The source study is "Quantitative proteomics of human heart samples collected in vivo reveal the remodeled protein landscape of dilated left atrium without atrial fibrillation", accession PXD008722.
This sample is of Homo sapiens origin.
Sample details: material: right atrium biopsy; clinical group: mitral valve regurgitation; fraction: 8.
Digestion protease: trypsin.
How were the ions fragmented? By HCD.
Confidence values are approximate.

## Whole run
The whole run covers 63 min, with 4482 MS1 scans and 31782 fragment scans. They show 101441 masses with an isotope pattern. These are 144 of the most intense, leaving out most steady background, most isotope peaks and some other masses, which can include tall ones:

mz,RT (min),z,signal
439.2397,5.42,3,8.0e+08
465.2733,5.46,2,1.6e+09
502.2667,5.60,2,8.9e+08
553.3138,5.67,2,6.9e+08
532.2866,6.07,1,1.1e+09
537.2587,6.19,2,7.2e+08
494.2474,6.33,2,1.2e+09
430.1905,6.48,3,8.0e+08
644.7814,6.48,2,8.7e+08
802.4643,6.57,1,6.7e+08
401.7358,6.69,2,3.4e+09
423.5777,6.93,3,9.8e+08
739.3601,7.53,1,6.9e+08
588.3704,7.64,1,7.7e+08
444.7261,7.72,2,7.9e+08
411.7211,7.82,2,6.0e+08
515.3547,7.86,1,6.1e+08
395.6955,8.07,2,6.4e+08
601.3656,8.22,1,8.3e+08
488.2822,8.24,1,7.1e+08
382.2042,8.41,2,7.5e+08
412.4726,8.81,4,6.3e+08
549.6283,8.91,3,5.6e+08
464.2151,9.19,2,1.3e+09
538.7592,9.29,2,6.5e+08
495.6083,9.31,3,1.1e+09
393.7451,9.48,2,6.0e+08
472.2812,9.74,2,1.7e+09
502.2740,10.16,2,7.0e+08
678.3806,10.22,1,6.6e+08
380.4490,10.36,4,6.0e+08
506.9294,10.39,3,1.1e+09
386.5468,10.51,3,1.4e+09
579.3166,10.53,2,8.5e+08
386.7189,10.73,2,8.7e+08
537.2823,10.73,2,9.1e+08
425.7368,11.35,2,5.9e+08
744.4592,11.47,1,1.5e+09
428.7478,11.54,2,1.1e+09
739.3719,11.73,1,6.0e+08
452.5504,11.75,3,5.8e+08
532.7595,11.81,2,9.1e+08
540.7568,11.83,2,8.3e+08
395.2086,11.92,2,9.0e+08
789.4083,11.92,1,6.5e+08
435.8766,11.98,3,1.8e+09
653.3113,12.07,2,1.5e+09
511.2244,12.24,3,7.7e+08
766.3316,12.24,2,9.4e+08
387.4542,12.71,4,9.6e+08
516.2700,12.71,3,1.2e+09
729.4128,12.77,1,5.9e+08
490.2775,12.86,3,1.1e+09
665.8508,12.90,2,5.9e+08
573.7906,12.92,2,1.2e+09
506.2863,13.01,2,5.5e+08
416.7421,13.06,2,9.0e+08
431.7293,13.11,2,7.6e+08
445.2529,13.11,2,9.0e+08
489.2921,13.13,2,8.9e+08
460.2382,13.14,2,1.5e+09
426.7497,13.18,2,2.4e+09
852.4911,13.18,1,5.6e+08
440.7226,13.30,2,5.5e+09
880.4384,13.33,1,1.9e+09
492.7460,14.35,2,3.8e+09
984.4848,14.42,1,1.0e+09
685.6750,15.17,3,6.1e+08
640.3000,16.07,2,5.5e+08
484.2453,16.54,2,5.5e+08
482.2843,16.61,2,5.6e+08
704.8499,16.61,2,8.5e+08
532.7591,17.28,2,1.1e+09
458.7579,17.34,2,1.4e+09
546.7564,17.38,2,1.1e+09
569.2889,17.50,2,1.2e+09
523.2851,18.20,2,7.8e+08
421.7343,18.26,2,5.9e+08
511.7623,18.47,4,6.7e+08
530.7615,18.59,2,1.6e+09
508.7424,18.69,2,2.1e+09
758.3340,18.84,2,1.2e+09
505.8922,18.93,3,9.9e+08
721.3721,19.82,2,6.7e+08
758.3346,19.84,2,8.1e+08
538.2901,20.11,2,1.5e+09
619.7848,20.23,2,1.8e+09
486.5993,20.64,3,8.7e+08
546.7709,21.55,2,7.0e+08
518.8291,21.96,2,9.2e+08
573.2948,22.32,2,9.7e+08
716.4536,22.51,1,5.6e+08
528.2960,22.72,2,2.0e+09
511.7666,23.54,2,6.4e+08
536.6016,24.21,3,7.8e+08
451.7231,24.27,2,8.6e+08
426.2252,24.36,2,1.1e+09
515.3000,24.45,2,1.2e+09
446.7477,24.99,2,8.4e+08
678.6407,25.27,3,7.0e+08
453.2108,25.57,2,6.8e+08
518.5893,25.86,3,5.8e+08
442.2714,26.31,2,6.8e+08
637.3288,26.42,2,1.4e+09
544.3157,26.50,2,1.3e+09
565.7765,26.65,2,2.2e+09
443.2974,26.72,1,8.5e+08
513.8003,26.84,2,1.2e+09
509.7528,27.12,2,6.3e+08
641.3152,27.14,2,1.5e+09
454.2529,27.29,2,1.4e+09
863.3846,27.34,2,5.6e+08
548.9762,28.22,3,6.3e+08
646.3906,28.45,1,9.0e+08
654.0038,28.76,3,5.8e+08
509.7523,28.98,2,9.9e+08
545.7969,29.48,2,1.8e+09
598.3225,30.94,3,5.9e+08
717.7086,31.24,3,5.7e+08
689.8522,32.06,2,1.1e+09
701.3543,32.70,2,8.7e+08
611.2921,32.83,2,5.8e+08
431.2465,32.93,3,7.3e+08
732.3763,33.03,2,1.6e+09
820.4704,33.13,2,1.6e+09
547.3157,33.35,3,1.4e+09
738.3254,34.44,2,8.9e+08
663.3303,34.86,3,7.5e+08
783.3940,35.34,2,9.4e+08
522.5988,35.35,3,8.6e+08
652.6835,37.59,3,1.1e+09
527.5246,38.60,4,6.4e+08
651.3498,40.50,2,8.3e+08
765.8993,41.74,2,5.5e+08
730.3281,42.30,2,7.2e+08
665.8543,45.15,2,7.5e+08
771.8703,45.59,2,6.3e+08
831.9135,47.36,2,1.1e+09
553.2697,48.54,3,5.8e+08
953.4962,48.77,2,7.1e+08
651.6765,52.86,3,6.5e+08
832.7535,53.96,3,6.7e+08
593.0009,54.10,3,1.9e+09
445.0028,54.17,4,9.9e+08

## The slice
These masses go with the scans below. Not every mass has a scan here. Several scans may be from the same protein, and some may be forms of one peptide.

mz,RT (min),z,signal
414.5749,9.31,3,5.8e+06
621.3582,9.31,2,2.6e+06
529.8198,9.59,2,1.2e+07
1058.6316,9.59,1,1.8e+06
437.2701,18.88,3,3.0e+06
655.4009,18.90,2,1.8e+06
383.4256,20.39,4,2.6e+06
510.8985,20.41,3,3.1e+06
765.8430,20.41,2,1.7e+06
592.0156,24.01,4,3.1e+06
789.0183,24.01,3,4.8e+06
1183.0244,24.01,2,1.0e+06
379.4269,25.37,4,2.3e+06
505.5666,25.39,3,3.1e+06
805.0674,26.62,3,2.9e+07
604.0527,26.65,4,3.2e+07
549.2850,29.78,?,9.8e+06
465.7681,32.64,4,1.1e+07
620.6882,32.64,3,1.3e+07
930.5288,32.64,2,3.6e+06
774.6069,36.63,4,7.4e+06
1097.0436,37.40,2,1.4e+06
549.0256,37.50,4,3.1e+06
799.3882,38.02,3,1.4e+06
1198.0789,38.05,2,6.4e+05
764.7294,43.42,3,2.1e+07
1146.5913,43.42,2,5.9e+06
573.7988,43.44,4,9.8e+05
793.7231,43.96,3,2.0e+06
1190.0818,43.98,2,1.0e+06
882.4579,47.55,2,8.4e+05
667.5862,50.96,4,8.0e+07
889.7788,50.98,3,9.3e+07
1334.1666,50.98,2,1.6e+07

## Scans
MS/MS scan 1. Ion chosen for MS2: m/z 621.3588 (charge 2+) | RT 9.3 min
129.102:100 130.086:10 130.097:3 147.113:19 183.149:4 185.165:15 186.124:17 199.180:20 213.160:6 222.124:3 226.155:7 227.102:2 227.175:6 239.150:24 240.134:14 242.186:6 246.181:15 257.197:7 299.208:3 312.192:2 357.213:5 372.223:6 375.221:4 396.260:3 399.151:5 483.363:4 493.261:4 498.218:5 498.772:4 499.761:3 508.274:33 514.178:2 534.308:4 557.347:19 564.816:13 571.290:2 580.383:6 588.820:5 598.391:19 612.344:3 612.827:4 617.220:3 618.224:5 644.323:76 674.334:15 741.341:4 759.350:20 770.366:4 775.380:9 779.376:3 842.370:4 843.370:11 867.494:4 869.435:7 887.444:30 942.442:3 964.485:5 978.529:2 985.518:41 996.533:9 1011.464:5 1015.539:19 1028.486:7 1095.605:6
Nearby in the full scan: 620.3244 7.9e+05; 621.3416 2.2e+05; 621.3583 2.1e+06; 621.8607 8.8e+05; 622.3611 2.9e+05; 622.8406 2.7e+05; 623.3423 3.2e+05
Candidate sequences:
1. LLKKDPGN(deam)EVK [near certain]
Identified fragments:
129.102 100 y1-H2O
130.086 10 y1-NH3
130.097 3 ?
147.113 19 y1
183.149 4 ?
185.165 15 ?
186.124 17 ?
199.180 20 a2
213.160 6 ?
222.124 3 ?
226.155 7 ?
227.102 2 ?
227.175 6 b2
239.150 24 ?
240.134 14 ?
242.186 6 internal LK
246.181 15 y2
257.197 7 internal KK
299.208 3 ?
312.192 2 ?
357.213 5 y3-H2O
372.223 6 internal KKD
375.221 4 y3
396.260 3 ?
399.151 5 internal PGN(deam)E
483.363 4 b4
493.261 4 ?
498.218 5 internal PGN(deam)EV
498.772 4 b9^2+
499.761 3 y9-NH3^2+
508.274 33 y9^2+
514.178 2 ?
534.308 4 ?
557.347 19 ?
564.816 13 y10^2+
571.290 2 ?
580.383 6 b5-H2O
588.820 5 ?
598.391 19 b5
612.344 3 ?
612.827 4 ?
617.220 3 ?
618.224 5 ?
644.323 76 y6
674.334 15 ?
741.341 4 y7-H2O
759.350 20 y7
770.366 4 ?
775.380 9 ?
779.376 3 ?
842.370 4 ?
843.370 11 ?
867.494 4 b8
869.435 7 y8-H2O
887.444 30 y8
942.442 3 ?
964.485 5 ?
978.529 2 b9-H2O
985.518 41 ?
996.533 9 b9
1011.464 5 ?
1015.539 19 y9
1028.486 7 ?
1095.605 6 b10

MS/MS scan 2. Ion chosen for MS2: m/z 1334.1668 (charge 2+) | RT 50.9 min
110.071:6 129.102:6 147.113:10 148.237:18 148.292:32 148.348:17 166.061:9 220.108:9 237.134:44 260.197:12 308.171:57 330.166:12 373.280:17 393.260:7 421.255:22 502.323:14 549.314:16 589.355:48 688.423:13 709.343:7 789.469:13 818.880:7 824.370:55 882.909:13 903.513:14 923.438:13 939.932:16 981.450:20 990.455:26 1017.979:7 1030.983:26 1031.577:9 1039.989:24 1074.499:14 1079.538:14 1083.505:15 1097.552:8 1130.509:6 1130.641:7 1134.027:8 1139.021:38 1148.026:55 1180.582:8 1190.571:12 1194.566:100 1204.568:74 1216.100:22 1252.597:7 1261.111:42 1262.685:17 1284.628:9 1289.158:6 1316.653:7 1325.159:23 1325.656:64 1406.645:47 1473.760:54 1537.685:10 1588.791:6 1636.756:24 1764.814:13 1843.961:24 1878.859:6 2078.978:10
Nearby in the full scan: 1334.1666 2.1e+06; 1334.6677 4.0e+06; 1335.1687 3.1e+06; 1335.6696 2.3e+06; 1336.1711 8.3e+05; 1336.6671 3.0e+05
Candidate sequences:
1. VHAIQC(cam)DVRDPDMVQNTVSELIK [near certain]
Identified fragments:
110.071 6 immonium H
129.102 6 y1-H2O
147.113 10 y1
148.237 18 ?
148.292 32 ?
148.348 17 ?
166.061 9 ?
220.108 9 ?
237.134 44 b2
260.197 12 y2
308.171 57 b3
330.166 12 internal SEL
373.280 17 y3
393.260 7 a4
421.255 22 b4
502.323 14 y4
549.314 16 b5
589.355 48 y5
688.423 13 y6
709.343 7 b6
789.469 13 y7
818.880 7 b14^2+
824.370 55 b7
882.909 13 b15^2+
903.513 14 y8
923.438 13 b8
939.932 16 b16^2+
981.450 20 b17-H2O^2+
990.455 26 b17^2+
1017.979 7 ?
1030.983 26 b18-H2O^2+
1031.577 9 y9
1039.989 24 b18^2+
1074.499 14 b19-H2O^2+
1079.538 14 b9
1083.505 15 b19^2+
1097.552 8 ?
1130.509 6 ?
1130.641 7 y10
1134.027 8 ?
1139.021 38 b20-H2O^2+
1148.026 55 b20^2+
1180.582 8 y20^2+
1190.571 12 ?
1194.566 100 b10
1204.568 74 b21^2+
1216.100 22 y21^2+
1252.597 7 b22-NH3^2+
1261.111 42 b22^2+
1262.685 17 ?
1284.628 9 y22^2+
1289.158 6 ?
1316.653 7 ?
1325.159 23 precursor-H2O^2+
1325.656 64 precursor-NH3^2+
1406.645 47 b12
1473.760 54 y13
1537.685 10 b13
1588.791 6 y14
1636.756 24 b14
1764.814 13 b15
1843.961 24 y16
1878.859 6 b16
2078.978 10 b18

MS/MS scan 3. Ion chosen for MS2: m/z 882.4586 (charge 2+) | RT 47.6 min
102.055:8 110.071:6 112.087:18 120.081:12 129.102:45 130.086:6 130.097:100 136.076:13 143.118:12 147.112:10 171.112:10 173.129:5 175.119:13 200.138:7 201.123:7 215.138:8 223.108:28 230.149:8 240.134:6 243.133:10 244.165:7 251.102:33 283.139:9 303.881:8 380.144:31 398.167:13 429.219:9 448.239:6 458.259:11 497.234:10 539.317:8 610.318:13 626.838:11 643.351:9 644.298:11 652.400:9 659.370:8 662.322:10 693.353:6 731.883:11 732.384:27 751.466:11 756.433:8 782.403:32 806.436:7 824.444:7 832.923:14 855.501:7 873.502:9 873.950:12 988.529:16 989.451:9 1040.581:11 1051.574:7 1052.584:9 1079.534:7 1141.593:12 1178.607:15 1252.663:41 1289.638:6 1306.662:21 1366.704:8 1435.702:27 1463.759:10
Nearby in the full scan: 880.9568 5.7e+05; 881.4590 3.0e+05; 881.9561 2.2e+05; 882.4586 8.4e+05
Candidate sequences:
1. VTKEQW(kyn)DTIEELIR [very likely]
Identified fragments:
102.055 8 immonium E
110.071 6 ?
112.087 18 immonium R-NH3
120.081 12 ?
129.102 45 ?
130.086 6 ?
130.097 100 ?
136.076 13 ?
143.118 12 ?
147.112 10 ?
171.112 10 ?
173.129 5 a2
175.119 13 y1
200.138 7 ?
201.123 7 b2
215.138 8 ?
223.108 28 ?
230.149 8 ?
240.134 6 ?
243.133 10 ?
244.165 7 ?
251.102 33 ?
283.139 9 ?
303.881 8 ?
380.144 31 ?
398.167 13 ?
429.219 9 ?
448.239 6 ?
458.259 11 b4
497.234 10 ?
539.317 8 ?
610.318 13 ?
626.838 11 ?
643.351 9 ?
644.298 11 ?
652.400 9 ?
659.370 8 y5
662.322 10 ?
693.353 6 ?
731.883 11 ?
732.384 27 ?
751.466 11 ?
756.433 8 ?
782.403 32 y12^2+
806.436 7 ?
824.444 7 ?
832.923 14 y13^2+
855.501 7 ?
873.502 9 y7
873.950 12 precursor-NH3^2+
988.529 16 y8
989.451 9 ?
1040.581 11 ?
1051.574 7 ?
1052.584 9 ?
1079.534 7 ?
1141.593 12 ?
1178.607 15 y9
1252.663 41 ?
1289.638 6 y10-NH3
1306.662 21 y10
1366.704 8 ?
1435.702 27 y11
1463.759 10 ?

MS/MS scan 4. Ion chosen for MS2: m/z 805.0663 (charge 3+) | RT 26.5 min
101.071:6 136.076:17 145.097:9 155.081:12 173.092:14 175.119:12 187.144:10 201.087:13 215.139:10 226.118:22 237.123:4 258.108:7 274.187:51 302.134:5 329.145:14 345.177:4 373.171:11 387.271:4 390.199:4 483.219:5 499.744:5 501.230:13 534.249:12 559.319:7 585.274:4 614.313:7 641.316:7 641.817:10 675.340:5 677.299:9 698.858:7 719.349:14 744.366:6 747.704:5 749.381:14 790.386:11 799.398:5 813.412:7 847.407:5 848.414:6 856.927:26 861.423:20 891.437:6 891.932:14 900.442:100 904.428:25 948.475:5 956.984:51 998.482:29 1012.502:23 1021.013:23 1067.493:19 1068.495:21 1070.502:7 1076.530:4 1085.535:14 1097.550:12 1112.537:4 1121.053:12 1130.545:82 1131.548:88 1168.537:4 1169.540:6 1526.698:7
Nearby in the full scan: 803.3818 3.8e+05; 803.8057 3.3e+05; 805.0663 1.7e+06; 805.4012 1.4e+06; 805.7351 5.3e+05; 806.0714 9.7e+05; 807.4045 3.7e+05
Candidate sequences:
1. ATAEQISSQTGNKVHAIQC(cam)DVR [near certain]
Identified fragments:
101.071 6 immonium Q
136.076 17 ?
145.097 9 a2
155.081 12 b2-H2O
173.092 14 b2
175.119 12 y1
187.144 10 ?
201.087 13 internal AE
215.139 10 ?
226.118 22 b3-H2O
237.123 4 ?
258.108 7 internal EQ
274.187 51 y2
302.134 5 internal TAE
329.145 14 internal AEQ
345.177 4 a4
373.171 11 b4
387.271 4 ?
390.199 4 ?
483.219 5 b5-H2O
499.744 5 y8^2+
501.230 13 b5
534.249 12 ?
559.319 7 ?
585.274 4 ?
614.313 7 b6
641.316 7 ?
641.817 10 ?
675.340 5 ?
677.299 9 y5
698.858 7 y12^2+
719.349 14 ?
744.366 6 ?
747.704 5 y20^3+
749.381 14 y13^2+
790.386 11 y6
799.398 5 precursor-NH3^3+
813.412 7 y14^2+
847.407 5 ?
848.414 6 y15-NH3^2+
856.927 26 y15^2+
861.423 20 y7
891.437 6 y16-H2O^2+
891.932 14 y16-NH3^2+
900.442 100 y16^2+
904.428 25 ?
948.475 5 y17-NH3^2+
956.984 51 y17^2+
998.482 29 y8
1012.502 23 y18-NH3^2+
1021.013 23 y18^2+
1067.493 19 ?
1068.495 21 ?
1070.502 7 b20^2+
1076.530 4 y19-H2O^2+
1085.535 14 y19^2+
1097.550 12 y9
1112.537 4 y20-NH3^2+
1121.053 12 y20^2+
1130.545 82 ?
1131.548 88 ?
1168.537 4 ?
1169.540 6 ?
1526.698 7 ?

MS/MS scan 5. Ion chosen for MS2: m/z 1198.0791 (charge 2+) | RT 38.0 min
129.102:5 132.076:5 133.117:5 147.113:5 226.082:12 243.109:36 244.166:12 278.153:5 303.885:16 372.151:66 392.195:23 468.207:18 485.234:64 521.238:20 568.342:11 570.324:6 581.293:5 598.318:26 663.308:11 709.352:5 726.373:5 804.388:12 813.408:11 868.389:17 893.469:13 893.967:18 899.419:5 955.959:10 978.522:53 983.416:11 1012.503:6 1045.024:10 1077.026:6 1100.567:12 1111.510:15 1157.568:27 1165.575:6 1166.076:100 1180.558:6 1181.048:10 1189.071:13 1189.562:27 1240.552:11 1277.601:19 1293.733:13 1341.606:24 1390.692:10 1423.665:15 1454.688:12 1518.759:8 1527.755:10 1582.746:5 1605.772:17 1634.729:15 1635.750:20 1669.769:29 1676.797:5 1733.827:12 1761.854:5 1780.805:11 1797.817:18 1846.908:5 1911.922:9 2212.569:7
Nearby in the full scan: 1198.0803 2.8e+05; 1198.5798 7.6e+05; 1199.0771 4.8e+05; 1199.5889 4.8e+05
Candidate sequences:
1. NQELLQSQLTEKDSM(ox)IENMK [near certain]
Identified fragments:
129.102 5 y1-H2O
132.076 5 ?
133.117 5 ?
147.113 5 y1
226.082 12 b2-NH3
243.109 36 b2
244.166 12 ?
278.153 5 y2
303.885 16 ?
372.151 66 b3
392.195 23 y3
468.207 18 b4-NH3
485.234 64 b4
521.238 20 y4
568.342 11 ?
570.324 6 a5
581.293 5 b5-NH3
598.318 26 b5
663.308 11 ?
709.352 5 b6-NH3
726.373 5 b6
804.388 12 y7-CH4SO
813.408 11 b7
868.389 17 y7
893.469 13 ?
893.967 18 ?
899.419 5 y15^2+
955.959 10 y16^2+
978.522 53 ?
983.416 11 y8
1012.503 6 y17^2+
1045.024 10 y18-CH4SO^2+
1077.026 6 y18^2+
1100.567 12 ?
1111.510 15 y9
1157.568 27 ?
1165.575 6 ?
1166.076 100 precursor-CH4SO^2+
1180.558 6 ?
1181.048 10 ?
1189.071 13 precursor-H2O^2+
1189.562 27 precursor-NH3^2+
1240.552 11 y10
1277.601 19 y11-CH4SO
1293.733 13 ?
1341.606 24 y11
1390.692 10 y12-CH4SO
1423.665 15 ?
1454.688 12 y12
1518.759 8 ?
1527.755 10 b13
1582.746 5 y13
1605.772 17 y14-CH4SO
1634.729 15 ?
1635.750 20 ?
1669.769 29 y14
1676.797 5 ?
1733.827 12 y15-CH4SO
1761.854 5 ?
1780.805 11 y15-NH3
1797.817 18 y15
1846.908 5 y16-CH4SO
1911.922 9 ?
2212.569 7 ?

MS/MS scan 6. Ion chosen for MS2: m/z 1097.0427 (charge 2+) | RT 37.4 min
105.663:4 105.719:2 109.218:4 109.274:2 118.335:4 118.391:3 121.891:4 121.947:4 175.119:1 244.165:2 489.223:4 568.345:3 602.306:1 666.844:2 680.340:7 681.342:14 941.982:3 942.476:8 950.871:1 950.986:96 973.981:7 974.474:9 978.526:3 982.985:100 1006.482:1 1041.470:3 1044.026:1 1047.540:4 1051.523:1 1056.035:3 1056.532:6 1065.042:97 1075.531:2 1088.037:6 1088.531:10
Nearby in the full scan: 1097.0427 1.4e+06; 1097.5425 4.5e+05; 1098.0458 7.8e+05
Candidate sequences:
1. LDPTGTFEKEM(ox)IGRIPC(cam)GR [very likely]
Identified fragments:
105.663 4 ?
105.719 2 ?
109.218 4 ?
109.274 2 ?
118.335 4 ?
118.391 3 ?
121.891 4 ?
121.947 4 ?
175.119 1 y1
244.165 2 ?
489.223 4 y4
568.345 3 ?
602.306 1 y5
666.844 2 y11^2+
680.340 7 ?
681.342 14 ?
941.982 3 ?
942.476 8 ?
950.871 1 ?
950.986 96 y17-CH4SO^2+
973.981 7 y17-H2O^2+
974.474 9 y17-NH3^2+
978.526 3 ?
982.985 100 y17^2+
1006.482 1 ?
1041.470 3 ?
1044.026 1 ?
1047.540 4 ?
1051.523 1 ?
1056.035 3 ?
1056.532 6 ?
1065.042 97 precursor-CH4SO^2+
1075.531 2 ?
1088.037 6 precursor-H2O^2+
1088.531 10 precursor-NH3^2+

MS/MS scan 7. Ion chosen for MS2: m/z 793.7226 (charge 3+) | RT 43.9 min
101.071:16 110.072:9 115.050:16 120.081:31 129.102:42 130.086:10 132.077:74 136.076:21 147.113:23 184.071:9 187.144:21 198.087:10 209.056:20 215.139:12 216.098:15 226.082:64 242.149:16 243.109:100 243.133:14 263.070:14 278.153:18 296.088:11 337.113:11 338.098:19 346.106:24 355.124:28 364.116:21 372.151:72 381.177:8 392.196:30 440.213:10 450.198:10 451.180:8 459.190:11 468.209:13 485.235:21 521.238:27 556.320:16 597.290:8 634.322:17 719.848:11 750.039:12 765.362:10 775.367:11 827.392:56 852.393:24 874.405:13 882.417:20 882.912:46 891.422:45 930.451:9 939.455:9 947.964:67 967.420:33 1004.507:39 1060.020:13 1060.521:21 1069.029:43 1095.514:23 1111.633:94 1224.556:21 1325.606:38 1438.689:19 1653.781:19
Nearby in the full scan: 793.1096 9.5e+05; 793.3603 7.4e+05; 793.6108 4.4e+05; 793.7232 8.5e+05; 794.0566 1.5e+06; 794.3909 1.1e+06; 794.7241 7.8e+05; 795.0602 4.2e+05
Relative to scan 5, the neutral mass is about 16.00 Da lighter. Shared peaks include that scan's b2, b3, b4, y1, y2, y3 and y4. Shifted by that mass: that scan's y7 to 852.393, y8 to 967.420, y9 to 1095.514, y10 to 1224.556, y11 to 1325.606.
Candidate sequences:
1. NQELLQSQLTEKDSMIENMK [near certain]
Identified fragments:
101.071 16 immonium Q
110.072 9 ?
115.050 16 ?
120.081 31 ?
129.102 42 y1-H2O
130.086 10 y1-NH3
132.077 74 ?
136.076 21 ?
147.113 23 y1
184.071 9 ?
187.144 21 internal LT-CO
198.087 10 internal QS-H2O
209.056 20 ?
215.139 12 internal LT
216.098 15 internal QS
226.082 64 b2-NH3
242.149 16 internal LQ
243.109 100 b2
243.133 14 internal EL
263.070 14 ?
278.153 18 y2
296.088 11 ?
337.113 11 ?
338.098 19 ?
346.106 24 ?
355.124 28 b3-NH3
364.116 21 ?
372.151 72 b3
381.177 8 ?
392.196 30 y3
440.213 10 ?
450.198 10 ?
451.180 8 ?
459.190 11 ?
468.209 13 b4-NH3
485.235 21 b4
521.238 27 y4
556.320 16 ?
597.290 8 ?
634.322 17 y5
719.848 11 y12^2+
750.039 12 ?
765.362 10 y6
775.367 11 y13-NH3^2+
827.392 56 y14^2+
852.393 24 y7
874.405 13 ?
882.417 20 y15-H2O^2+
882.912 46 y15-NH3^2+
891.422 45 y15^2+
930.451 9 ?
939.455 9 y16-NH3^2+
947.964 67 y16^2+
967.420 33 y8
1004.507 39 y17^2+
1060.020 13 y18-H2O^2+
1060.521 21 y18-NH3^2+
1069.029 43 y18^2+
1095.514 23 y9
1111.633 94 ?
1224.556 21 y10
1325.606 38 y11
1438.689 19 y12
1653.781 19 y14

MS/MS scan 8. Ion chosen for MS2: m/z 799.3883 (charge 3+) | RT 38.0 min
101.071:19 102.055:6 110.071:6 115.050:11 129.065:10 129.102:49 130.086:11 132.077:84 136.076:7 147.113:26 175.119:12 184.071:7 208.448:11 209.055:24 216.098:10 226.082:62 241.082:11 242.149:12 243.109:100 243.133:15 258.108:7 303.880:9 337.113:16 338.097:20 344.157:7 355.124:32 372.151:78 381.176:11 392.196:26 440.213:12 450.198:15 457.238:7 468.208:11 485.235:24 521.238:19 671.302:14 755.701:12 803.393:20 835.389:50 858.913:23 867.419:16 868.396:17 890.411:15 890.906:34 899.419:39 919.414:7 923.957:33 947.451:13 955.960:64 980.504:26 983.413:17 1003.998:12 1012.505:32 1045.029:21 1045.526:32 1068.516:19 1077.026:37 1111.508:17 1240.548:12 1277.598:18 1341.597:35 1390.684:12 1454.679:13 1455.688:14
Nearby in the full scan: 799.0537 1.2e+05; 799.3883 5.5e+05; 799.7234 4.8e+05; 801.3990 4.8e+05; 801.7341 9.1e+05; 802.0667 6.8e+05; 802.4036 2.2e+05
Candidate sequences:
1. NQELLQSQLTEKDSM(ox)IENMK via the M+1 peak [near certain]
Identified fragments:
101.071 19 immonium Q
102.055 6 immonium E
110.071 6 ?
115.050 11 ?
129.065 10 ?
129.102 49 y1-H2O
130.086 11 y1-NH3
132.077 84 ?
136.076 7 ?
147.113 26 y1
175.119 12 ?
184.071 7 ?
208.448 11 ?
209.055 24 ?
216.098 10 internal QS
226.082 62 b2-NH3
241.082 11 ?
242.149 12 internal LQ
243.109 100 b2
243.133 15 internal EL
258.108 7 internal QE
303.880 9 ?
337.113 16 ?
338.097 20 ?
344.157 7 a3
355.124 32 b3-NH3
372.151 78 b3
381.176 11 ?
392.196 26 y3
440.213 12 ?
450.198 15 ?
457.238 7 a4
468.208 11 b4-NH3
485.235 24 b4
521.238 19 y4
671.302 14 y11^2+
755.701 12 ?
803.393 20 y14-CH4SO^2+
835.389 50 y14^2+
858.913 23 ?
867.419 16 y15-CH4SO^2+
868.396 17 y7
890.411 15 y15-H2O^2+
890.906 34 y15-NH3^2+
899.419 39 y15^2+
919.414 7 y8-CH4SO
923.957 33 y16-CH4SO^2+
947.451 13 y16-NH3^2+
955.960 64 y16^2+
980.504 26 y17-CH4SO^2+
983.413 17 y8
1003.998 12 y17-NH3^2+
1012.505 32 y17^2+
1045.029 21 y18-CH4SO^2+
1045.526 32 y18-CH4SO^2+ M+1
1068.516 19 y18-NH3^2+
1077.026 37 y18^2+
1111.508 17 y9
1240.548 12 y10
1277.598 18 y11-CH4SO
1341.597 35 y11
1390.684 12 y12-CH4SO
1454.679 13 y12
1455.688 14 y12 M+1

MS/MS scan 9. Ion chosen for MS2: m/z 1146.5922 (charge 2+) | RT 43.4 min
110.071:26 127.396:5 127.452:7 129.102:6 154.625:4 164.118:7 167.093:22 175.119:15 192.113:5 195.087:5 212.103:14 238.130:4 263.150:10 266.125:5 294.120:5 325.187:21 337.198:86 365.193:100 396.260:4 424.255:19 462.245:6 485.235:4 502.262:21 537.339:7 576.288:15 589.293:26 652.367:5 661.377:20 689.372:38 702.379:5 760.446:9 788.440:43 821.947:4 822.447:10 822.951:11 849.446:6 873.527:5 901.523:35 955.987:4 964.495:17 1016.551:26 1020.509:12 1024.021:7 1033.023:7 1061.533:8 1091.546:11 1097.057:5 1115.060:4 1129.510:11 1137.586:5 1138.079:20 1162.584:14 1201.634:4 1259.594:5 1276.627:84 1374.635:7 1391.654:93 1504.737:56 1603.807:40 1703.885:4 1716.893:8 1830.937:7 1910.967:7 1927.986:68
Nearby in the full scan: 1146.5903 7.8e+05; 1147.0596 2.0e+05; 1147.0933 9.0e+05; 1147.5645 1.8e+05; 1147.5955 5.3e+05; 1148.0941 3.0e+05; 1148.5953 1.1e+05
Candidate sequences:
1. VAGHPNIVIN(deam)NAAGNFISPTER [near certain]
Identified fragments:
110.071 26 immonium H
127.396 5 ?
127.452 7 ?
129.102 6 ?
154.625 4 ?
164.118 7 ?
167.093 22 internal GH-CO
175.119 15 y1
192.113 5 ?
195.087 5 internal GH
212.103 14 internal PN
238.130 4 ?
263.150 10 ?
266.125 5 internal AGH
294.120 5 ?
325.187 21 internal PNI
337.198 86 a4
365.193 100 b4
396.260 4 ?
424.255 19 internal PNIV
462.245 6 b5
485.235 4 y4-NH3
502.262 21 y4
537.339 7 internal PNIVI
576.288 15 b6
589.293 26 y5
652.367 5 internal PNIVIN(deam)
661.377 20 a7
689.372 38 b7
702.379 5 y6
760.446 9 a8
788.440 43 b8
821.947 4 ?
822.447 10 ?
822.951 11 ?
849.446 6 y7
873.527 5 a9
901.523 35 b9
955.987 4 y18-NH3^2+
964.495 17 y18^2+
1016.551 26 b10
1020.509 12 y9
1024.021 7 y19-H2O^2+
1033.023 7 y19^2+
1061.533 8 y20^2+
1091.546 11 y10
1097.057 5 y21^2+
1115.060 4 ?
1129.510 11 ?
1137.586 5 precursor-H2O^2+
1138.079 20 precursor-NH3^2+
1162.584 14 y11
1201.634 4 b12
1259.594 5 y12-NH3
1276.627 84 y12
1374.635 7 y13-NH3
1391.654 93 y13
1504.737 56 y14
1603.807 40 y15
1703.885 4 b17
1716.893 8 y16
1830.937 7 y17
1910.967 7 y18-NH3
1927.986 68 y18

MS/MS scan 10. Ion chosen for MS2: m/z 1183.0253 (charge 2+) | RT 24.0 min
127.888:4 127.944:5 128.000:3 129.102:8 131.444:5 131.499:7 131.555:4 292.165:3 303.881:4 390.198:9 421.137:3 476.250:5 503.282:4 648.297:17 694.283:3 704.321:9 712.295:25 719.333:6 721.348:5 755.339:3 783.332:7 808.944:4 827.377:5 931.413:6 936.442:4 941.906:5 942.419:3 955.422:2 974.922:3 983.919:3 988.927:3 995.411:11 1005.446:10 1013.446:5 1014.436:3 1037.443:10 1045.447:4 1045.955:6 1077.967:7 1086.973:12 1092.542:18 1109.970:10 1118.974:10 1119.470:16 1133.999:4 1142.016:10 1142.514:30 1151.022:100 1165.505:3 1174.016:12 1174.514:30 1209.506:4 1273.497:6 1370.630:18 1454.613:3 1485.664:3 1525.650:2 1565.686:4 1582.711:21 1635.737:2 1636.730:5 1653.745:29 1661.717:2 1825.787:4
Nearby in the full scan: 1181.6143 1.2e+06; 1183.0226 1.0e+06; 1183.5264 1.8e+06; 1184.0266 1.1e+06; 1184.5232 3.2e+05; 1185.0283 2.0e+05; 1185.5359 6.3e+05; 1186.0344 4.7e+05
Candidate sequences:
1. KYTM(ox)GDAPDYDRSQW(diox)LNEK [very likely]
Identified fragments:
127.888 4 ?
127.944 5 ?
128.000 3 ?
129.102 8 y1-H2O
131.444 5 ?
131.499 7 ?
131.555 4 ?
292.165 3 b2
303.881 4 ?
390.198 9 y3
421.137 3 internal TM(ox)GD
476.250 5 b4-CH4SO
503.282 4 y4
648.297 17 b6-CH4SO
694.283 3 b6-H2O
704.321 9 y5-NH3
712.295 25 b6
719.333 6 b7-CH4SO
721.348 5 y5
755.339 3 a7
783.332 7 b7
808.944 4 ?
827.377 5 y13^2+
931.413 6 b9-CH4SO
936.442 4 y7
941.906 5 ?
942.419 3 ?
955.422 2 ?
974.922 3 ?
983.919 3 ?
988.927 3 ?
995.411 11 b9
1005.446 10 y17-CH4SO^2+
1013.446 5 ?
1014.436 3 ?
1037.443 10 y17^2+
1045.447 4 b17^2+
1045.955 6 b17^2+ M+1
1077.967 7 ?
1086.973 12 y18-CH4SO^2+
1092.542 18 y8
1109.970 10 b18^2+
1118.974 10 y18^2+
1119.470 16 y18^2+ M+1
1133.999 4 ?
1142.016 10 ?
1142.514 30 ?
1151.022 100 precursor-CH4SO^2+
1165.505 3 ?
1174.016 12 precursor-H2O^2+
1174.514 30 precursor-NH3^2+
1209.506 4 b11-CH4SO
1273.497 6 b11
1370.630 18 y10
1454.613 3 ?
1485.664 3 y11
1525.650 2 ?
1565.686 4 y12-NH3
1582.711 21 y12
1635.737 2 y13-H2O
1636.730 5 y13-NH3
1653.745 29 y13
1661.717 2 ?
1825.787 4 y15

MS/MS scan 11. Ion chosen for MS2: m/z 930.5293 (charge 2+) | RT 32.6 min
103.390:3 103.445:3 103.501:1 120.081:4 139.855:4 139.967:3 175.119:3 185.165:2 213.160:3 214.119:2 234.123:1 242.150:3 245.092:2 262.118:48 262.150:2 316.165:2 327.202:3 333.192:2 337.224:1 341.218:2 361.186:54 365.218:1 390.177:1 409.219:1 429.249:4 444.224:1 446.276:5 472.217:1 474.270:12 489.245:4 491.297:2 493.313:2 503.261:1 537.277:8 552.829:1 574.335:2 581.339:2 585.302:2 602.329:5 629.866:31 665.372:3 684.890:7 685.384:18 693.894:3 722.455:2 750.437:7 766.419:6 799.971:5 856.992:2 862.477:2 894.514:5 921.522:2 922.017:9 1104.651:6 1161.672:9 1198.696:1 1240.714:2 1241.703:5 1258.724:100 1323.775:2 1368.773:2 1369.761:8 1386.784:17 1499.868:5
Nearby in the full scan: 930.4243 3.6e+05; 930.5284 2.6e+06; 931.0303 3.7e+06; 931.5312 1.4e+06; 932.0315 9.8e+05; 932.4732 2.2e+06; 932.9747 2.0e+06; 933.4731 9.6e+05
Candidate sequences:
1. FNVIQPGPIKTKGAFSR [near certain]
Identified fragments:
103.390 3 ?
103.445 3 ?
103.501 1 ?
120.081 4 immonium F
139.855 4 ?
139.967 3 ?
175.119 3 y1
185.165 2 internal VI-CO
213.160 3 internal VI
214.119 2 internal NV
234.123 1 a2
242.150 3 internal IQ
245.092 2 b2-NH3
262.118 48 b2
262.150 2 y2
316.165 2 ?
327.202 3 internal NVI
333.192 2 a3
337.224 1 ?
341.218 2 internal VIQ
361.186 54 b3
365.218 1 internal PGPI
390.177 1 ?
409.219 1 y3
429.249 4 ?
444.224 1 ?
446.276 5 a4
472.217 1 ?
474.270 12 b4
489.245 4 ?
491.297 2 ?
493.313 2 internal PGPIK
503.261 1 ?
537.277 8 y5
552.829 1 y10^2+
574.335 2 a5
581.339 2 y11^2+
585.302 2 b5-NH3
602.329 5 b5
629.866 31 y12^2+
665.372 3 y6
684.890 7 y13-H2O^2+
685.384 18 y13-NH3^2+
693.894 3 y13^2+
722.455 2 ?
750.437 7 y14^2+
766.419 6 y7
799.971 5 ?
856.992 2 y16^2+
862.477 2 ?
894.514 5 y8
921.522 2 precursor-H2O^2+
922.017 9 precursor-NH3^2+
1104.651 6 y10
1161.672 9 y11
1198.696 1 ?
1240.714 2 y12-H2O
1241.703 5 y12-NH3
1258.724 100 y12
1323.775 2 b12
1368.773 2 y13-H2O
1369.761 8 y13-NH3
1386.784 17 y13
1499.868 5 y14

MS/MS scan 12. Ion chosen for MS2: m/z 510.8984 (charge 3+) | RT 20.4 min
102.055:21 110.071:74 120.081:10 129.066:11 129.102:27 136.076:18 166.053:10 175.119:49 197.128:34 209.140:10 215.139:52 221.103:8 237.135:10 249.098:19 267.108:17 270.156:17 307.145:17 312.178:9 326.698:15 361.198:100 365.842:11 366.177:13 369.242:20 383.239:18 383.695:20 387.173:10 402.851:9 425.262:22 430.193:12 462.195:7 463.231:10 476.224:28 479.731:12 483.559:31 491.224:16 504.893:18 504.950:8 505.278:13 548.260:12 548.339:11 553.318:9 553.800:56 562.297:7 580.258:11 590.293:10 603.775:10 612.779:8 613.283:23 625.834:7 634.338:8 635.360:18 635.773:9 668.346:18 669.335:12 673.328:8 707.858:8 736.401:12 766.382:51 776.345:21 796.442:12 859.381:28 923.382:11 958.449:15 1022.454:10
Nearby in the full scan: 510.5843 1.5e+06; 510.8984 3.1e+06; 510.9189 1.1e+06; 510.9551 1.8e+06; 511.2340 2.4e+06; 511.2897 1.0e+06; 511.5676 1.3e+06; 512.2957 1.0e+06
Candidate sequences:
1. EIEHVM(ox)YHDWR [near certain]
Identified fragments:
102.055 21 a1
110.071 74 immonium H
120.081 10 ?
129.066 11 ?
129.102 27 ?
136.076 18 immonium Y
166.053 10 ?
175.119 49 y1
197.128 34 ?
209.140 10 internal HV-CO
215.139 52 a2
221.103 8 ?
237.135 10 internal HV
249.098 19 internal EH-H2O
267.108 17 internal EH
270.156 17 ?
307.145 17 y4^2+
312.178 9 ?
326.698 15 ?
361.198 100 y2
365.842 11 ?
366.177 13 internal EHV
369.242 20 ?
383.239 18 ?
383.695 20 ?
387.173 10 y8^3+
402.851 9 ?
425.262 22 ?
430.193 12 y6-CH4SO^2+
462.195 7 y6^2+
463.231 10 ?
476.224 28 y3
479.731 12 ?
483.559 31 ?
491.224 16 b4-H2O
504.893 18 precursor-H2O^3+
504.950 8 ?
505.278 13 ?
548.260 12 y8-CH4SO^2+
548.339 11 ?
553.318 9 ?
553.800 56 ?
562.297 7 ?
580.258 11 y8^2+
590.293 10 b5-H2O
603.775 10 ?
612.779 8 ?
613.283 23 y4
625.834 7 ?
634.338 8 ?
635.360 18 ?
635.773 9 y9-H2O^2+
668.346 18 ?
669.335 12 ?
673.328 8 ?
707.858 8 ?
736.401 12 ?
766.382 51 ?
776.345 21 y5
796.442 12 ?
859.381 28 y6-CH4SO
923.382 11 y6
958.449 15 y7-CH4SO
1022.454 10 y7

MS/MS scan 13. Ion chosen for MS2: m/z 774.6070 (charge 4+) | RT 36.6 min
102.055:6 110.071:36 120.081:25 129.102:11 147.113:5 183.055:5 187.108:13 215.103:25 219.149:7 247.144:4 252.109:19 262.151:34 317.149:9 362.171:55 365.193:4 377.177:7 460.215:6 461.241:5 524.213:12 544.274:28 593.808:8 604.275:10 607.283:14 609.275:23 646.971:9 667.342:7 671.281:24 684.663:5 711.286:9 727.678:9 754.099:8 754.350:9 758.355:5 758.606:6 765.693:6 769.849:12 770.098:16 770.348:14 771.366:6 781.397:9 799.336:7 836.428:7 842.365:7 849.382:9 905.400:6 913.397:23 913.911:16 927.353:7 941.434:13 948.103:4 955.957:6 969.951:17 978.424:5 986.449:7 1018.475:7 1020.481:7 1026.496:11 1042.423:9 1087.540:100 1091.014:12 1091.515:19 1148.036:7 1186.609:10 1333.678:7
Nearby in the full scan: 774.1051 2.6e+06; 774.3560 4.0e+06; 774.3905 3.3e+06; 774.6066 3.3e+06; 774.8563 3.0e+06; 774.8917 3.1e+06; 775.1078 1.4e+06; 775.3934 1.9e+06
Candidate sequences:
1. HNLC(cam)GESEKEQIREDILENQFM(ox)DSR via the M+2 peak [near certain]
Identified fragments:
102.055 6 immonium E
110.071 36 immonium H
120.081 25 immonium F
129.102 11 ?
147.113 5 ?
183.055 5 ?
187.108 13 ?
215.103 25 ?
219.149 7 ?
247.144 4 ?
252.109 19 b2
262.151 34 y2
317.149 9 ?
362.171 55 ?
365.193 4 b3
377.177 7 y3
460.215 6 y4-CH4SO
461.241 5 ?
524.213 12 y4
544.274 28 ?
593.808 8 ?
604.275 10 ?
607.283 14 y5-CH4SO
609.275 23 b15^3+
646.971 9 b16^3+
667.342 7 ?
671.281 24 y5
684.663 5 b17^3+
711.286 9 b6
727.678 9 b18^3+
754.099 8 ?
754.350 9 ?
758.355 5 ?
758.606 6 ?
765.693 6 b19^3+
769.849 12 precursor-NH3^4+
770.098 16 precursor-NH3^4+ M+1
770.348 14 precursor-NH3^4+ M+2
771.366 6 ?
781.397 9 ?
799.336 7 y6
836.428 7 ?
842.365 7 ?
849.382 9 y7-CH4SO
905.400 6 ?
913.397 23 ?
913.911 16 ?
927.353 7 b8
941.434 13 ?
948.103 4 y23^3+
955.957 6 ?
969.951 17 b16^2+
978.424 5 y8-CH4SO
986.449 7 ?
1018.475 7 ?
1020.481 7 ?
1026.496 11 b17^2+
1042.423 9 y8
1087.540 100 ?
1091.014 12 b18^2+
1091.515 19 y9-CH4SO
1148.036 7 b19^2+
1186.609 10 ?
1333.678 7 ?

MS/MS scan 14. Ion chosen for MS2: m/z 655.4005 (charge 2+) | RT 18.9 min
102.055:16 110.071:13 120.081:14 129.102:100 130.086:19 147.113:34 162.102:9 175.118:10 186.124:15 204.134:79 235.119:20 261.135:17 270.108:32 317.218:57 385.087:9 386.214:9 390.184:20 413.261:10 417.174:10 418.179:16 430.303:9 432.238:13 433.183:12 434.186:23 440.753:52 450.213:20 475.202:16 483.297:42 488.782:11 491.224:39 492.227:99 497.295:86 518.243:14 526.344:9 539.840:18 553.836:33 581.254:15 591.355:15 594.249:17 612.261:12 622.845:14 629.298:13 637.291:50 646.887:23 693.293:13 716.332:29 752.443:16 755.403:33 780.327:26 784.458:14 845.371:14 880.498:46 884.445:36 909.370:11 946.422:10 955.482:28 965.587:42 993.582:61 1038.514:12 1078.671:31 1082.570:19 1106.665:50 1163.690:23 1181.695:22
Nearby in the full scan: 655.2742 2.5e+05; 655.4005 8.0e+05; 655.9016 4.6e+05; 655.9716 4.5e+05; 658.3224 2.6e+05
Candidate sequences:
1. KAGRIPEQILGK [near certain]
Identified fragments:
102.055 16 immonium E
110.071 13 ?
120.081 14 ?
129.102 100 y1-H2O
130.086 19 y1-NH3
147.113 34 y1
162.102 9 ?
175.118 10 ?
186.124 15 y2-H2O
204.134 79 y2
235.119 20 ?
261.135 17 ?
270.108 32 ?
317.218 57 y3
385.087 9 ?
386.214 9 ?
390.184 20 ?
413.261 10 b4
417.174 10 ?
418.179 16 ?
430.303 9 y4
432.238 13 b8-NH3^2+
433.183 12 ?
434.186 23 ?
440.753 52 b8^2+
450.213 20 ?
475.202 16 ?
483.297 42 ?
488.782 11 b9-NH3^2+
491.224 39 ?
492.227 99 ?
497.295 86 b9^2+
518.243 14 ?
526.344 9 b5
539.840 18 ?
553.836 33 b10^2+
581.254 15 ?
591.355 15 y11^2+
594.249 17 ?
612.261 12 ?
622.845 14 ?
629.298 13 ?
637.291 50 ?
646.887 23 precursor-NH3^2+
693.293 13 ?
716.332 29 ?
752.443 16 b7
755.403 33 ?
780.327 26 ?
784.458 14 y7
845.371 14 ?
880.498 46 b8
884.445 36 ?
909.370 11 ?
946.422 10 ?
955.482 28 ?
965.587 42 a9
993.582 61 b9
1038.514 12 ?
1078.671 31 a10
1082.570 19 ?
1106.665 50 b10
1163.690 23 b11
1181.695 22 y11

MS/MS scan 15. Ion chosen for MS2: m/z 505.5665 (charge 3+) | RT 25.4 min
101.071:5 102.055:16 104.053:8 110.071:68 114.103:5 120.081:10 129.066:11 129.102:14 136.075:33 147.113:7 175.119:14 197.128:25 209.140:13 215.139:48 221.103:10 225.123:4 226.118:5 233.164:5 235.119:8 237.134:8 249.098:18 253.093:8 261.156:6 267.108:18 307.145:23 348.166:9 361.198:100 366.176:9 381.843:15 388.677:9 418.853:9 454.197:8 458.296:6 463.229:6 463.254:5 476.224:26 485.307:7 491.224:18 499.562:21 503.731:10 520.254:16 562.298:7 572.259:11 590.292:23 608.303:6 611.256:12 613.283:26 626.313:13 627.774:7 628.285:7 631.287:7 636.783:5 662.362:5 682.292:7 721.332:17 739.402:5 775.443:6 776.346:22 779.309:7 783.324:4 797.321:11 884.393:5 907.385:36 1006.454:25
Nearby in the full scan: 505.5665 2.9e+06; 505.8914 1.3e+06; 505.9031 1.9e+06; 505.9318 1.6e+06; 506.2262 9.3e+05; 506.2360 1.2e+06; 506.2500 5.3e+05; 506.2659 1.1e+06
Compared with scan 12, this peptide measures about 16.00 Da lighter. Shared peaks include scan 12's y1, y2, y3, y4, y4^2+ and y5. Moved by the same mass, divided by the ion's charge: scan 12's y6 to 907.385, y6^2+ to 454.197, y7 to 1006.454, y8^2+ to 572.259, y8^3+ to 381.843.
Candidate sequences:
1. EIEHVMYHDWR [near certain]
Identified fragments:
101.071 5 ?
102.055 16 a1
104.053 8 immonium M
110.071 68 immonium H
114.103 5 ?
120.081 10 ?
129.066 11 ?
129.102 14 ?
136.075 33 immonium Y
147.113 7 ?
175.119 14 y1
197.128 25 ?
209.140 13 internal HV-CO
215.139 48 a2
221.103 10 ?
225.123 4 b2-H2O
226.118 5 ?
233.164 5 ?
235.119 8 ?
237.134 8 internal HV
249.098 18 internal EH-H2O
253.093 8 internal HD
261.156 6 ?
267.108 18 internal EH
307.145 23 y4^2+
348.166 9 internal EHV-H2O
361.198 100 y2
366.176 9 internal EHV
381.843 15 y8^3+
388.677 9 y5^2+
418.853 9 ?
454.197 8 y6^2+
458.296 6 ?
463.229 6 ?
463.254 5 ?
476.224 26 y3
485.307 7 ?
491.224 18 b4-H2O
499.562 21 precursor-H2O^3+
503.731 10 y7^2+
520.254 16 ?
562.298 7 ?
572.259 11 y8^2+
590.292 23 b5-H2O
608.303 6 b5
611.256 12 ?
613.283 26 y4
626.313 13 ?
627.774 7 y9-H2O^2+
628.285 7 ?
631.287 7 ?
636.783 5 y9^2+
662.362 5 ?
682.292 7 ?
721.332 17 b6-H2O
739.402 5 ?
775.443 6 ?
776.346 22 y5
779.309 7 ?
783.324 4 ?
797.321 11 ?
884.393 5 b7-H2O
907.385 36 y6
1006.454 25 y7
Probably mixed in: HPGDFGADAQGAMNK, charge 3, m/z 505.89; its peaks: y1 147.113, b2 235.119, y2 261.156, y4 463.229, y5 520.254, b6 611.256, b7 682.292, b8 797.321

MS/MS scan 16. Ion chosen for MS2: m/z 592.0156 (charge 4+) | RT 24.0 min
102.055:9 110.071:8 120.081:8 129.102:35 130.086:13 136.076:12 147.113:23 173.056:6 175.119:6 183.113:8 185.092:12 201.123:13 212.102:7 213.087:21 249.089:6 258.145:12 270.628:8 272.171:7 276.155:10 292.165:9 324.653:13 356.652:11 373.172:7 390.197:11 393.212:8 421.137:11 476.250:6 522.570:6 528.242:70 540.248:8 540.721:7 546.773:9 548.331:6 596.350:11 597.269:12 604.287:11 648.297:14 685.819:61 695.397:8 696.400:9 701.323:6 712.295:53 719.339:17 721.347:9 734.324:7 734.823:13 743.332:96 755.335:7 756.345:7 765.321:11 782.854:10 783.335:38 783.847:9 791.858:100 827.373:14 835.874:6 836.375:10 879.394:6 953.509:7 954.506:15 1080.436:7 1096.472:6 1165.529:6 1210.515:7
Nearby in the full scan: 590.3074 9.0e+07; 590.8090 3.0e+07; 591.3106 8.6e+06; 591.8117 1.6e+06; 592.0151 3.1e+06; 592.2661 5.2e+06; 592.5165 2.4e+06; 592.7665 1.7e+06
The same neutral mass as scan 10, in a different charge state and at about the same time. Shared peaks include scan 10's b2, b6, b7, y3, y5 and y13^2+.
Candidate sequences:
1. KYTM(ox)GDAPDYDRSQW(diox)LNEK [very likely]
Identified fragments:
102.055 9 immonium E
110.071 8 ?
120.081 8 ?
129.102 35 y1-H2O
130.086 13 y1-NH3
136.076 12 immonium Y
147.113 23 y1
173.056 6 internal GD
175.119 6 ?
183.113 8 ?
185.092 12 internal PD-CO
201.123 13 ?
212.102 7 ?
213.087 21 internal PD
249.089 6 internal TM(ox)
258.145 12 y2-H2O
270.628 8 b4^2+
272.171 7 ?
276.155 10 y2
292.165 9 b2
324.653 13 ?
356.652 11 b6^2+
373.172 7 y3-NH3
390.197 11 y3
393.212 8 b3
421.137 11 internal TM(ox)GD
476.250 6 b4-CH4SO
522.570 6 ?
528.242 70 y12^3+
540.248 8 b4
540.721 7 ?
546.773 9 y8^2+
548.331 6 ?
596.350 11 ?
597.269 12 b5
604.287 11 y9^2+
648.297 14 b6-CH4SO
685.819 61 y10^2+
695.397 8 ?
696.400 9 ?
701.323 6 ?
712.295 53 b6
719.339 17 b7-CH4SO
721.347 9 y5
734.324 7 y11-H2O^2+
734.823 13 y11-NH3^2+
743.332 96 y11^2+
755.335 7 a7
756.345 7 ?
765.321 11 b7-H2O
782.854 10 y12-H2O^2+
783.335 38 b7
783.847 9 ?
791.858 100 y12^2+
827.373 14 y13^2+
835.874 6 ?
836.375 10 ?
879.394 6 ?
953.509 7 ?
954.506 15 ?
1080.436 7 ?
1096.472 6 ?
1165.529 6 ?
1210.515 7 ?

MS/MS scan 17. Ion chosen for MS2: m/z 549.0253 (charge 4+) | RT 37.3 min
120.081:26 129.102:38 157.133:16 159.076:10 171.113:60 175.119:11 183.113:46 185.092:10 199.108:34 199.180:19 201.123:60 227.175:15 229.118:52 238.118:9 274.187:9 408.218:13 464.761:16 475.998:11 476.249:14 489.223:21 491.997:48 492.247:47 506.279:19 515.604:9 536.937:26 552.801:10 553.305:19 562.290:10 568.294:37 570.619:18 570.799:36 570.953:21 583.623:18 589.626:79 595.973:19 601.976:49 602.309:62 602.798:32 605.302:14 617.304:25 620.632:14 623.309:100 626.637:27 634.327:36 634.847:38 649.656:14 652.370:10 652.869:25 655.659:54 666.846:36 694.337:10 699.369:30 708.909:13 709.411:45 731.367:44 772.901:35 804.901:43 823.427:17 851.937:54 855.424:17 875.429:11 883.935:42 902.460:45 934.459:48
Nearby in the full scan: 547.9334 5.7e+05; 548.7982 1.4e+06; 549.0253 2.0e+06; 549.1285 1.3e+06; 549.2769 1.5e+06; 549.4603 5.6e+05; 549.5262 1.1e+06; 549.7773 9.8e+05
Same neutral mass as scan 6, in a different charge state and at about the same time. Shared peaks include scan 6's y1, y4, y5 and y11^2+.
Candidate sequences:
1. LDPTGTFEKEM(ox)IGRIPC(cam)GR [near certain]
Identified fragments:
120.081 26 immonium F
129.102 38 ?
157.133 16 ?
159.076 10 internal TG
171.113 60 internal IG
175.119 11 y1
183.113 46 ?
185.092 10 ?
199.108 34 internal PT
199.180 19 ?
201.123 60 a2
227.175 15 ?
229.118 52 b2
238.118 9 ?
274.187 9 ?
408.218 13 y7^2+
464.761 16 y8^2+
475.998 11 ?
476.249 14 ?
489.223 21 y4
491.997 48 y17^4+
492.247 47 y17^4+ M+1
506.279 19 ?
515.604 9 ?
536.937 26 y13^3+
552.801 10 ?
553.305 19 ?
562.290 10 ?
568.294 37 ?
570.619 18 y14^3+
570.799 36 y10-CH4SO^2+
570.953 21 y14^3+ M+1
583.623 18 ?
589.626 79 y15^3+
595.973 19 ?
601.976 49 ?
602.309 62 y5
602.798 32 y10^2+
605.302 14 ?
617.304 25 ?
620.632 14 ?
623.309 100 y16^3+
626.637 27 ?
634.327 36 ?
634.847 38 y11-CH4SO^2+
649.656 14 ?
652.370 10 ?
652.869 25 ?
655.659 54 y17^3+
666.846 36 y11^2+
694.337 10 ?
699.369 30 y12-CH4SO^2+
708.909 13 ?
709.411 45 ?
731.367 44 y12^2+
772.901 35 y13-CH4SO^2+
804.901 43 y13^2+
823.427 17 y14-CH4SO^2+
851.937 54 y15-CH4SO^2+
855.424 17 y14^2+
875.429 11 y15-NH3^2+
883.935 42 y15^2+
902.460 45 y16-CH4SO^2+
934.459 48 y16^2+

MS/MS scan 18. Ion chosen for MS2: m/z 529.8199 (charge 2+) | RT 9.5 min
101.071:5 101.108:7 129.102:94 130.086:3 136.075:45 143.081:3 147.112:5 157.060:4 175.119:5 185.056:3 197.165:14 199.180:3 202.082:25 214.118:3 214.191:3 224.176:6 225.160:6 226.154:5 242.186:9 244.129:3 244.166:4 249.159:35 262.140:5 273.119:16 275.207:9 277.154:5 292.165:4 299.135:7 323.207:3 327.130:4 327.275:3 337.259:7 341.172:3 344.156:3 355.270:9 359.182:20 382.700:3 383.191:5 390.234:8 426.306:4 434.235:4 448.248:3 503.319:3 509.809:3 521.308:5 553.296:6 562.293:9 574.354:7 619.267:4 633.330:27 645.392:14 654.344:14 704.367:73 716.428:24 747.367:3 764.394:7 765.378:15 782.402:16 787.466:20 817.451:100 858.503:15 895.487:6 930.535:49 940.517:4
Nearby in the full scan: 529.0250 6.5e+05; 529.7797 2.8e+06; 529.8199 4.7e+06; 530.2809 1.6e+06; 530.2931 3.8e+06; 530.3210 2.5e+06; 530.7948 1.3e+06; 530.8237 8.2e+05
Candidate sequences:
1. KLIAAQTGTR [near certain]
Identified fragments:
101.071 5 immonium Q
101.108 7 a1
129.102 94 ?
130.086 3 ?
136.075 45 ?
143.081 3 ?
147.112 5 ?
157.060 4 ?
175.119 5 y1
185.056 3 ?
197.165 14 ?
199.180 3 ?
202.082 25 ?
214.118 3 ?
214.191 3 a2
224.176 6 b2-H2O
225.160 6 b2-NH3
226.154 5 ?
242.186 9 b2
244.129 3 ?
244.166 4 ?
249.159 35 ?
262.140 5 ?
273.119 16 ?
275.207 9 ?
277.154 5 ?
292.165 4 ?
299.135 7 ?
323.207 3 ?
327.130 4 ?
327.275 3 a3
337.259 7 b3-H2O
341.172 3 ?
344.156 3 ?
355.270 9 b3
359.182 20 ?
382.700 3 ?
383.191 5 ?
390.234 8 ?
426.306 4 b4
434.235 4 y4
448.248 3 ?
503.319 3 ?
509.809 3 ?
521.308 5 precursor-NH3^2+
553.296 6 ?
562.293 9 y5
574.354 7 ?
619.267 4 ?
633.330 27 y6
645.392 14 ?
654.344 14 ?
704.367 73 y7
716.428 24 ?
747.367 3 ?
764.394 7 ?
765.378 15 ?
782.402 16 ?
787.466 20 ?
817.451 100 y8
858.503 15 ?
895.487 6 ?
930.535 49 y9
940.517 4 ?
Probably mixed in: SNAAAAALDKK, charge 2, m/z 530.29; its peaks: y1 147.112, b2 202.082, b3 273.119, y2 275.207, b4 344.156, y3 390.234, y4 503.319, y5 574.354, y6 645.392, y7 716.428, y8 787.466, y9 858.503

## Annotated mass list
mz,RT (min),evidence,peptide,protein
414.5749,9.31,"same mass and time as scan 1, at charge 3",LLKKDPGN(deam)EVK,ECI2
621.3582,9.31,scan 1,LLKKDPGN(deam)EVK,ECI2
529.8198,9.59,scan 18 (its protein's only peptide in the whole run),KLIAAQTGTR,UBL5 (rests on one peptide)
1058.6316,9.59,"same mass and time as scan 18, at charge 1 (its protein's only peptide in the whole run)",KLIAAQTGTR,UBL5 (rests on one peptide)
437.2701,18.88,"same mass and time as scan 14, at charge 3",KAGRIPEQILGK,MAP2K1
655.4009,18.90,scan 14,KAGRIPEQILGK,MAP2K1
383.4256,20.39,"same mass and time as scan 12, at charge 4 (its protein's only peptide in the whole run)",EIEHVM(ox)YHDWR,MRPS34 (rests on one peptide)
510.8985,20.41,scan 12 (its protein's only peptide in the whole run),EIEHVM(ox)YHDWR,MRPS34 (rests on one peptide)
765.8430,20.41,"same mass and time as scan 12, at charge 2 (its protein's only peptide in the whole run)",EIEHVM(ox)YHDWR,MRPS34 (rests on one peptide)
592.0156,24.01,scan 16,KYTM(ox)GDAPDYDRSQW(diox)LNEK,GSTM2 (or a close relative)
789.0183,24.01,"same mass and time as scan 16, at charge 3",KYTM(ox)GDAPDYDRSQW(diox)LNEK,GSTM2 (or a close relative)
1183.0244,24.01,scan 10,KYTM(ox)GDAPDYDRSQW(diox)LNEK,GSTM2 (or a close relative)
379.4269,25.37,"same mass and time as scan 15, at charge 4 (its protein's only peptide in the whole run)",EIEHVMYHDWR,MRPS34 (rests on one peptide)
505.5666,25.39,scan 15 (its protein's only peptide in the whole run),EIEHVMYHDWR,MRPS34 (rests on one peptide)
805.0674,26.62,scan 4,ATAEQISSQTGNKVHAIQC(cam)DVR,DECR1
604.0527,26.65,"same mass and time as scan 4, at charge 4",ATAEQISSQTGNKVHAIQC(cam)DVR,DECR1
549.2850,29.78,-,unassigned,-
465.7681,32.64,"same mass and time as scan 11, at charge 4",FNVIQPGPIKTKGAFSR,DECR1
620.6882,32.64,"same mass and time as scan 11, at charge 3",FNVIQPGPIKTKGAFSR,DECR1
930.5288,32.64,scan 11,FNVIQPGPIKTKGAFSR,DECR1
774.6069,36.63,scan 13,HNLC(cam)GESEKEQIREDILENQFM(ox)DSR via the M+2 peak,GSTM2
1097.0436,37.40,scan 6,LDPTGTFEKEM(ox)IGRIPC(cam)GR,DECR1
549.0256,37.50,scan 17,LDPTGTFEKEM(ox)IGRIPC(cam)GR,DECR1
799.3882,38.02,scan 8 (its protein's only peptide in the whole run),NQELLQSQLTEKDSM(ox)IENMK via the M+1 peak,USO1 (rests on one peptide)
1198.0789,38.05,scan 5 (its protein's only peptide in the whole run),NQELLQSQLTEKDSM(ox)IENMK,USO1 (rests on one peptide)
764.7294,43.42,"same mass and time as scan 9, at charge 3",VAGHPNIVIN(deam)NAAGNFISPTER,DECR1
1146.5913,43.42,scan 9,VAGHPNIVIN(deam)NAAGNFISPTER,DECR1
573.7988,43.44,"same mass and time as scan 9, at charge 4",VAGHPNIVIN(deam)NAAGNFISPTER,DECR1
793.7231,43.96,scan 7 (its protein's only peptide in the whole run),NQELLQSQLTEKDSMIENMK,USO1 (rests on one peptide)
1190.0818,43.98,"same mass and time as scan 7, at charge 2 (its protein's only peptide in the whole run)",NQELLQSQLTEKDSMIENMK,USO1 (rests on one peptide)
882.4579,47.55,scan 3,VTKEQW(kyn)DTIEELIR,DECR1
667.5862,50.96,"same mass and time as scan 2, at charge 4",VHAIQC(cam)DVRDPDMVQNTVSELIK,DECR1
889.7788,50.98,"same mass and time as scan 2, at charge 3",VHAIQC(cam)DVRDPDMVQNTVSELIK,DECR1
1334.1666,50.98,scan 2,VHAIQC(cam)DVRDPDMVQNTVSELIK,DECR1

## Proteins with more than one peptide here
- Scans 2, 3, 4, 6, 9, 11 and 17: 6 peptides of 2,4-dienoyl-CoA reductase [(3E)-enoyl-CoA-producing], mitochondrial (DECR1, Q16698). These scans cover residues 98-155, 235-270 and 317-330 of its 335 residues.
- Scans 10, 13 and 16: 2 peptides of Glutathione S-transferase Mu 2 (GSTM2, P28161). These scans cover residues 32-50 and 84-108 of its 218 residues. 1 of the peptides could also come from a close relative.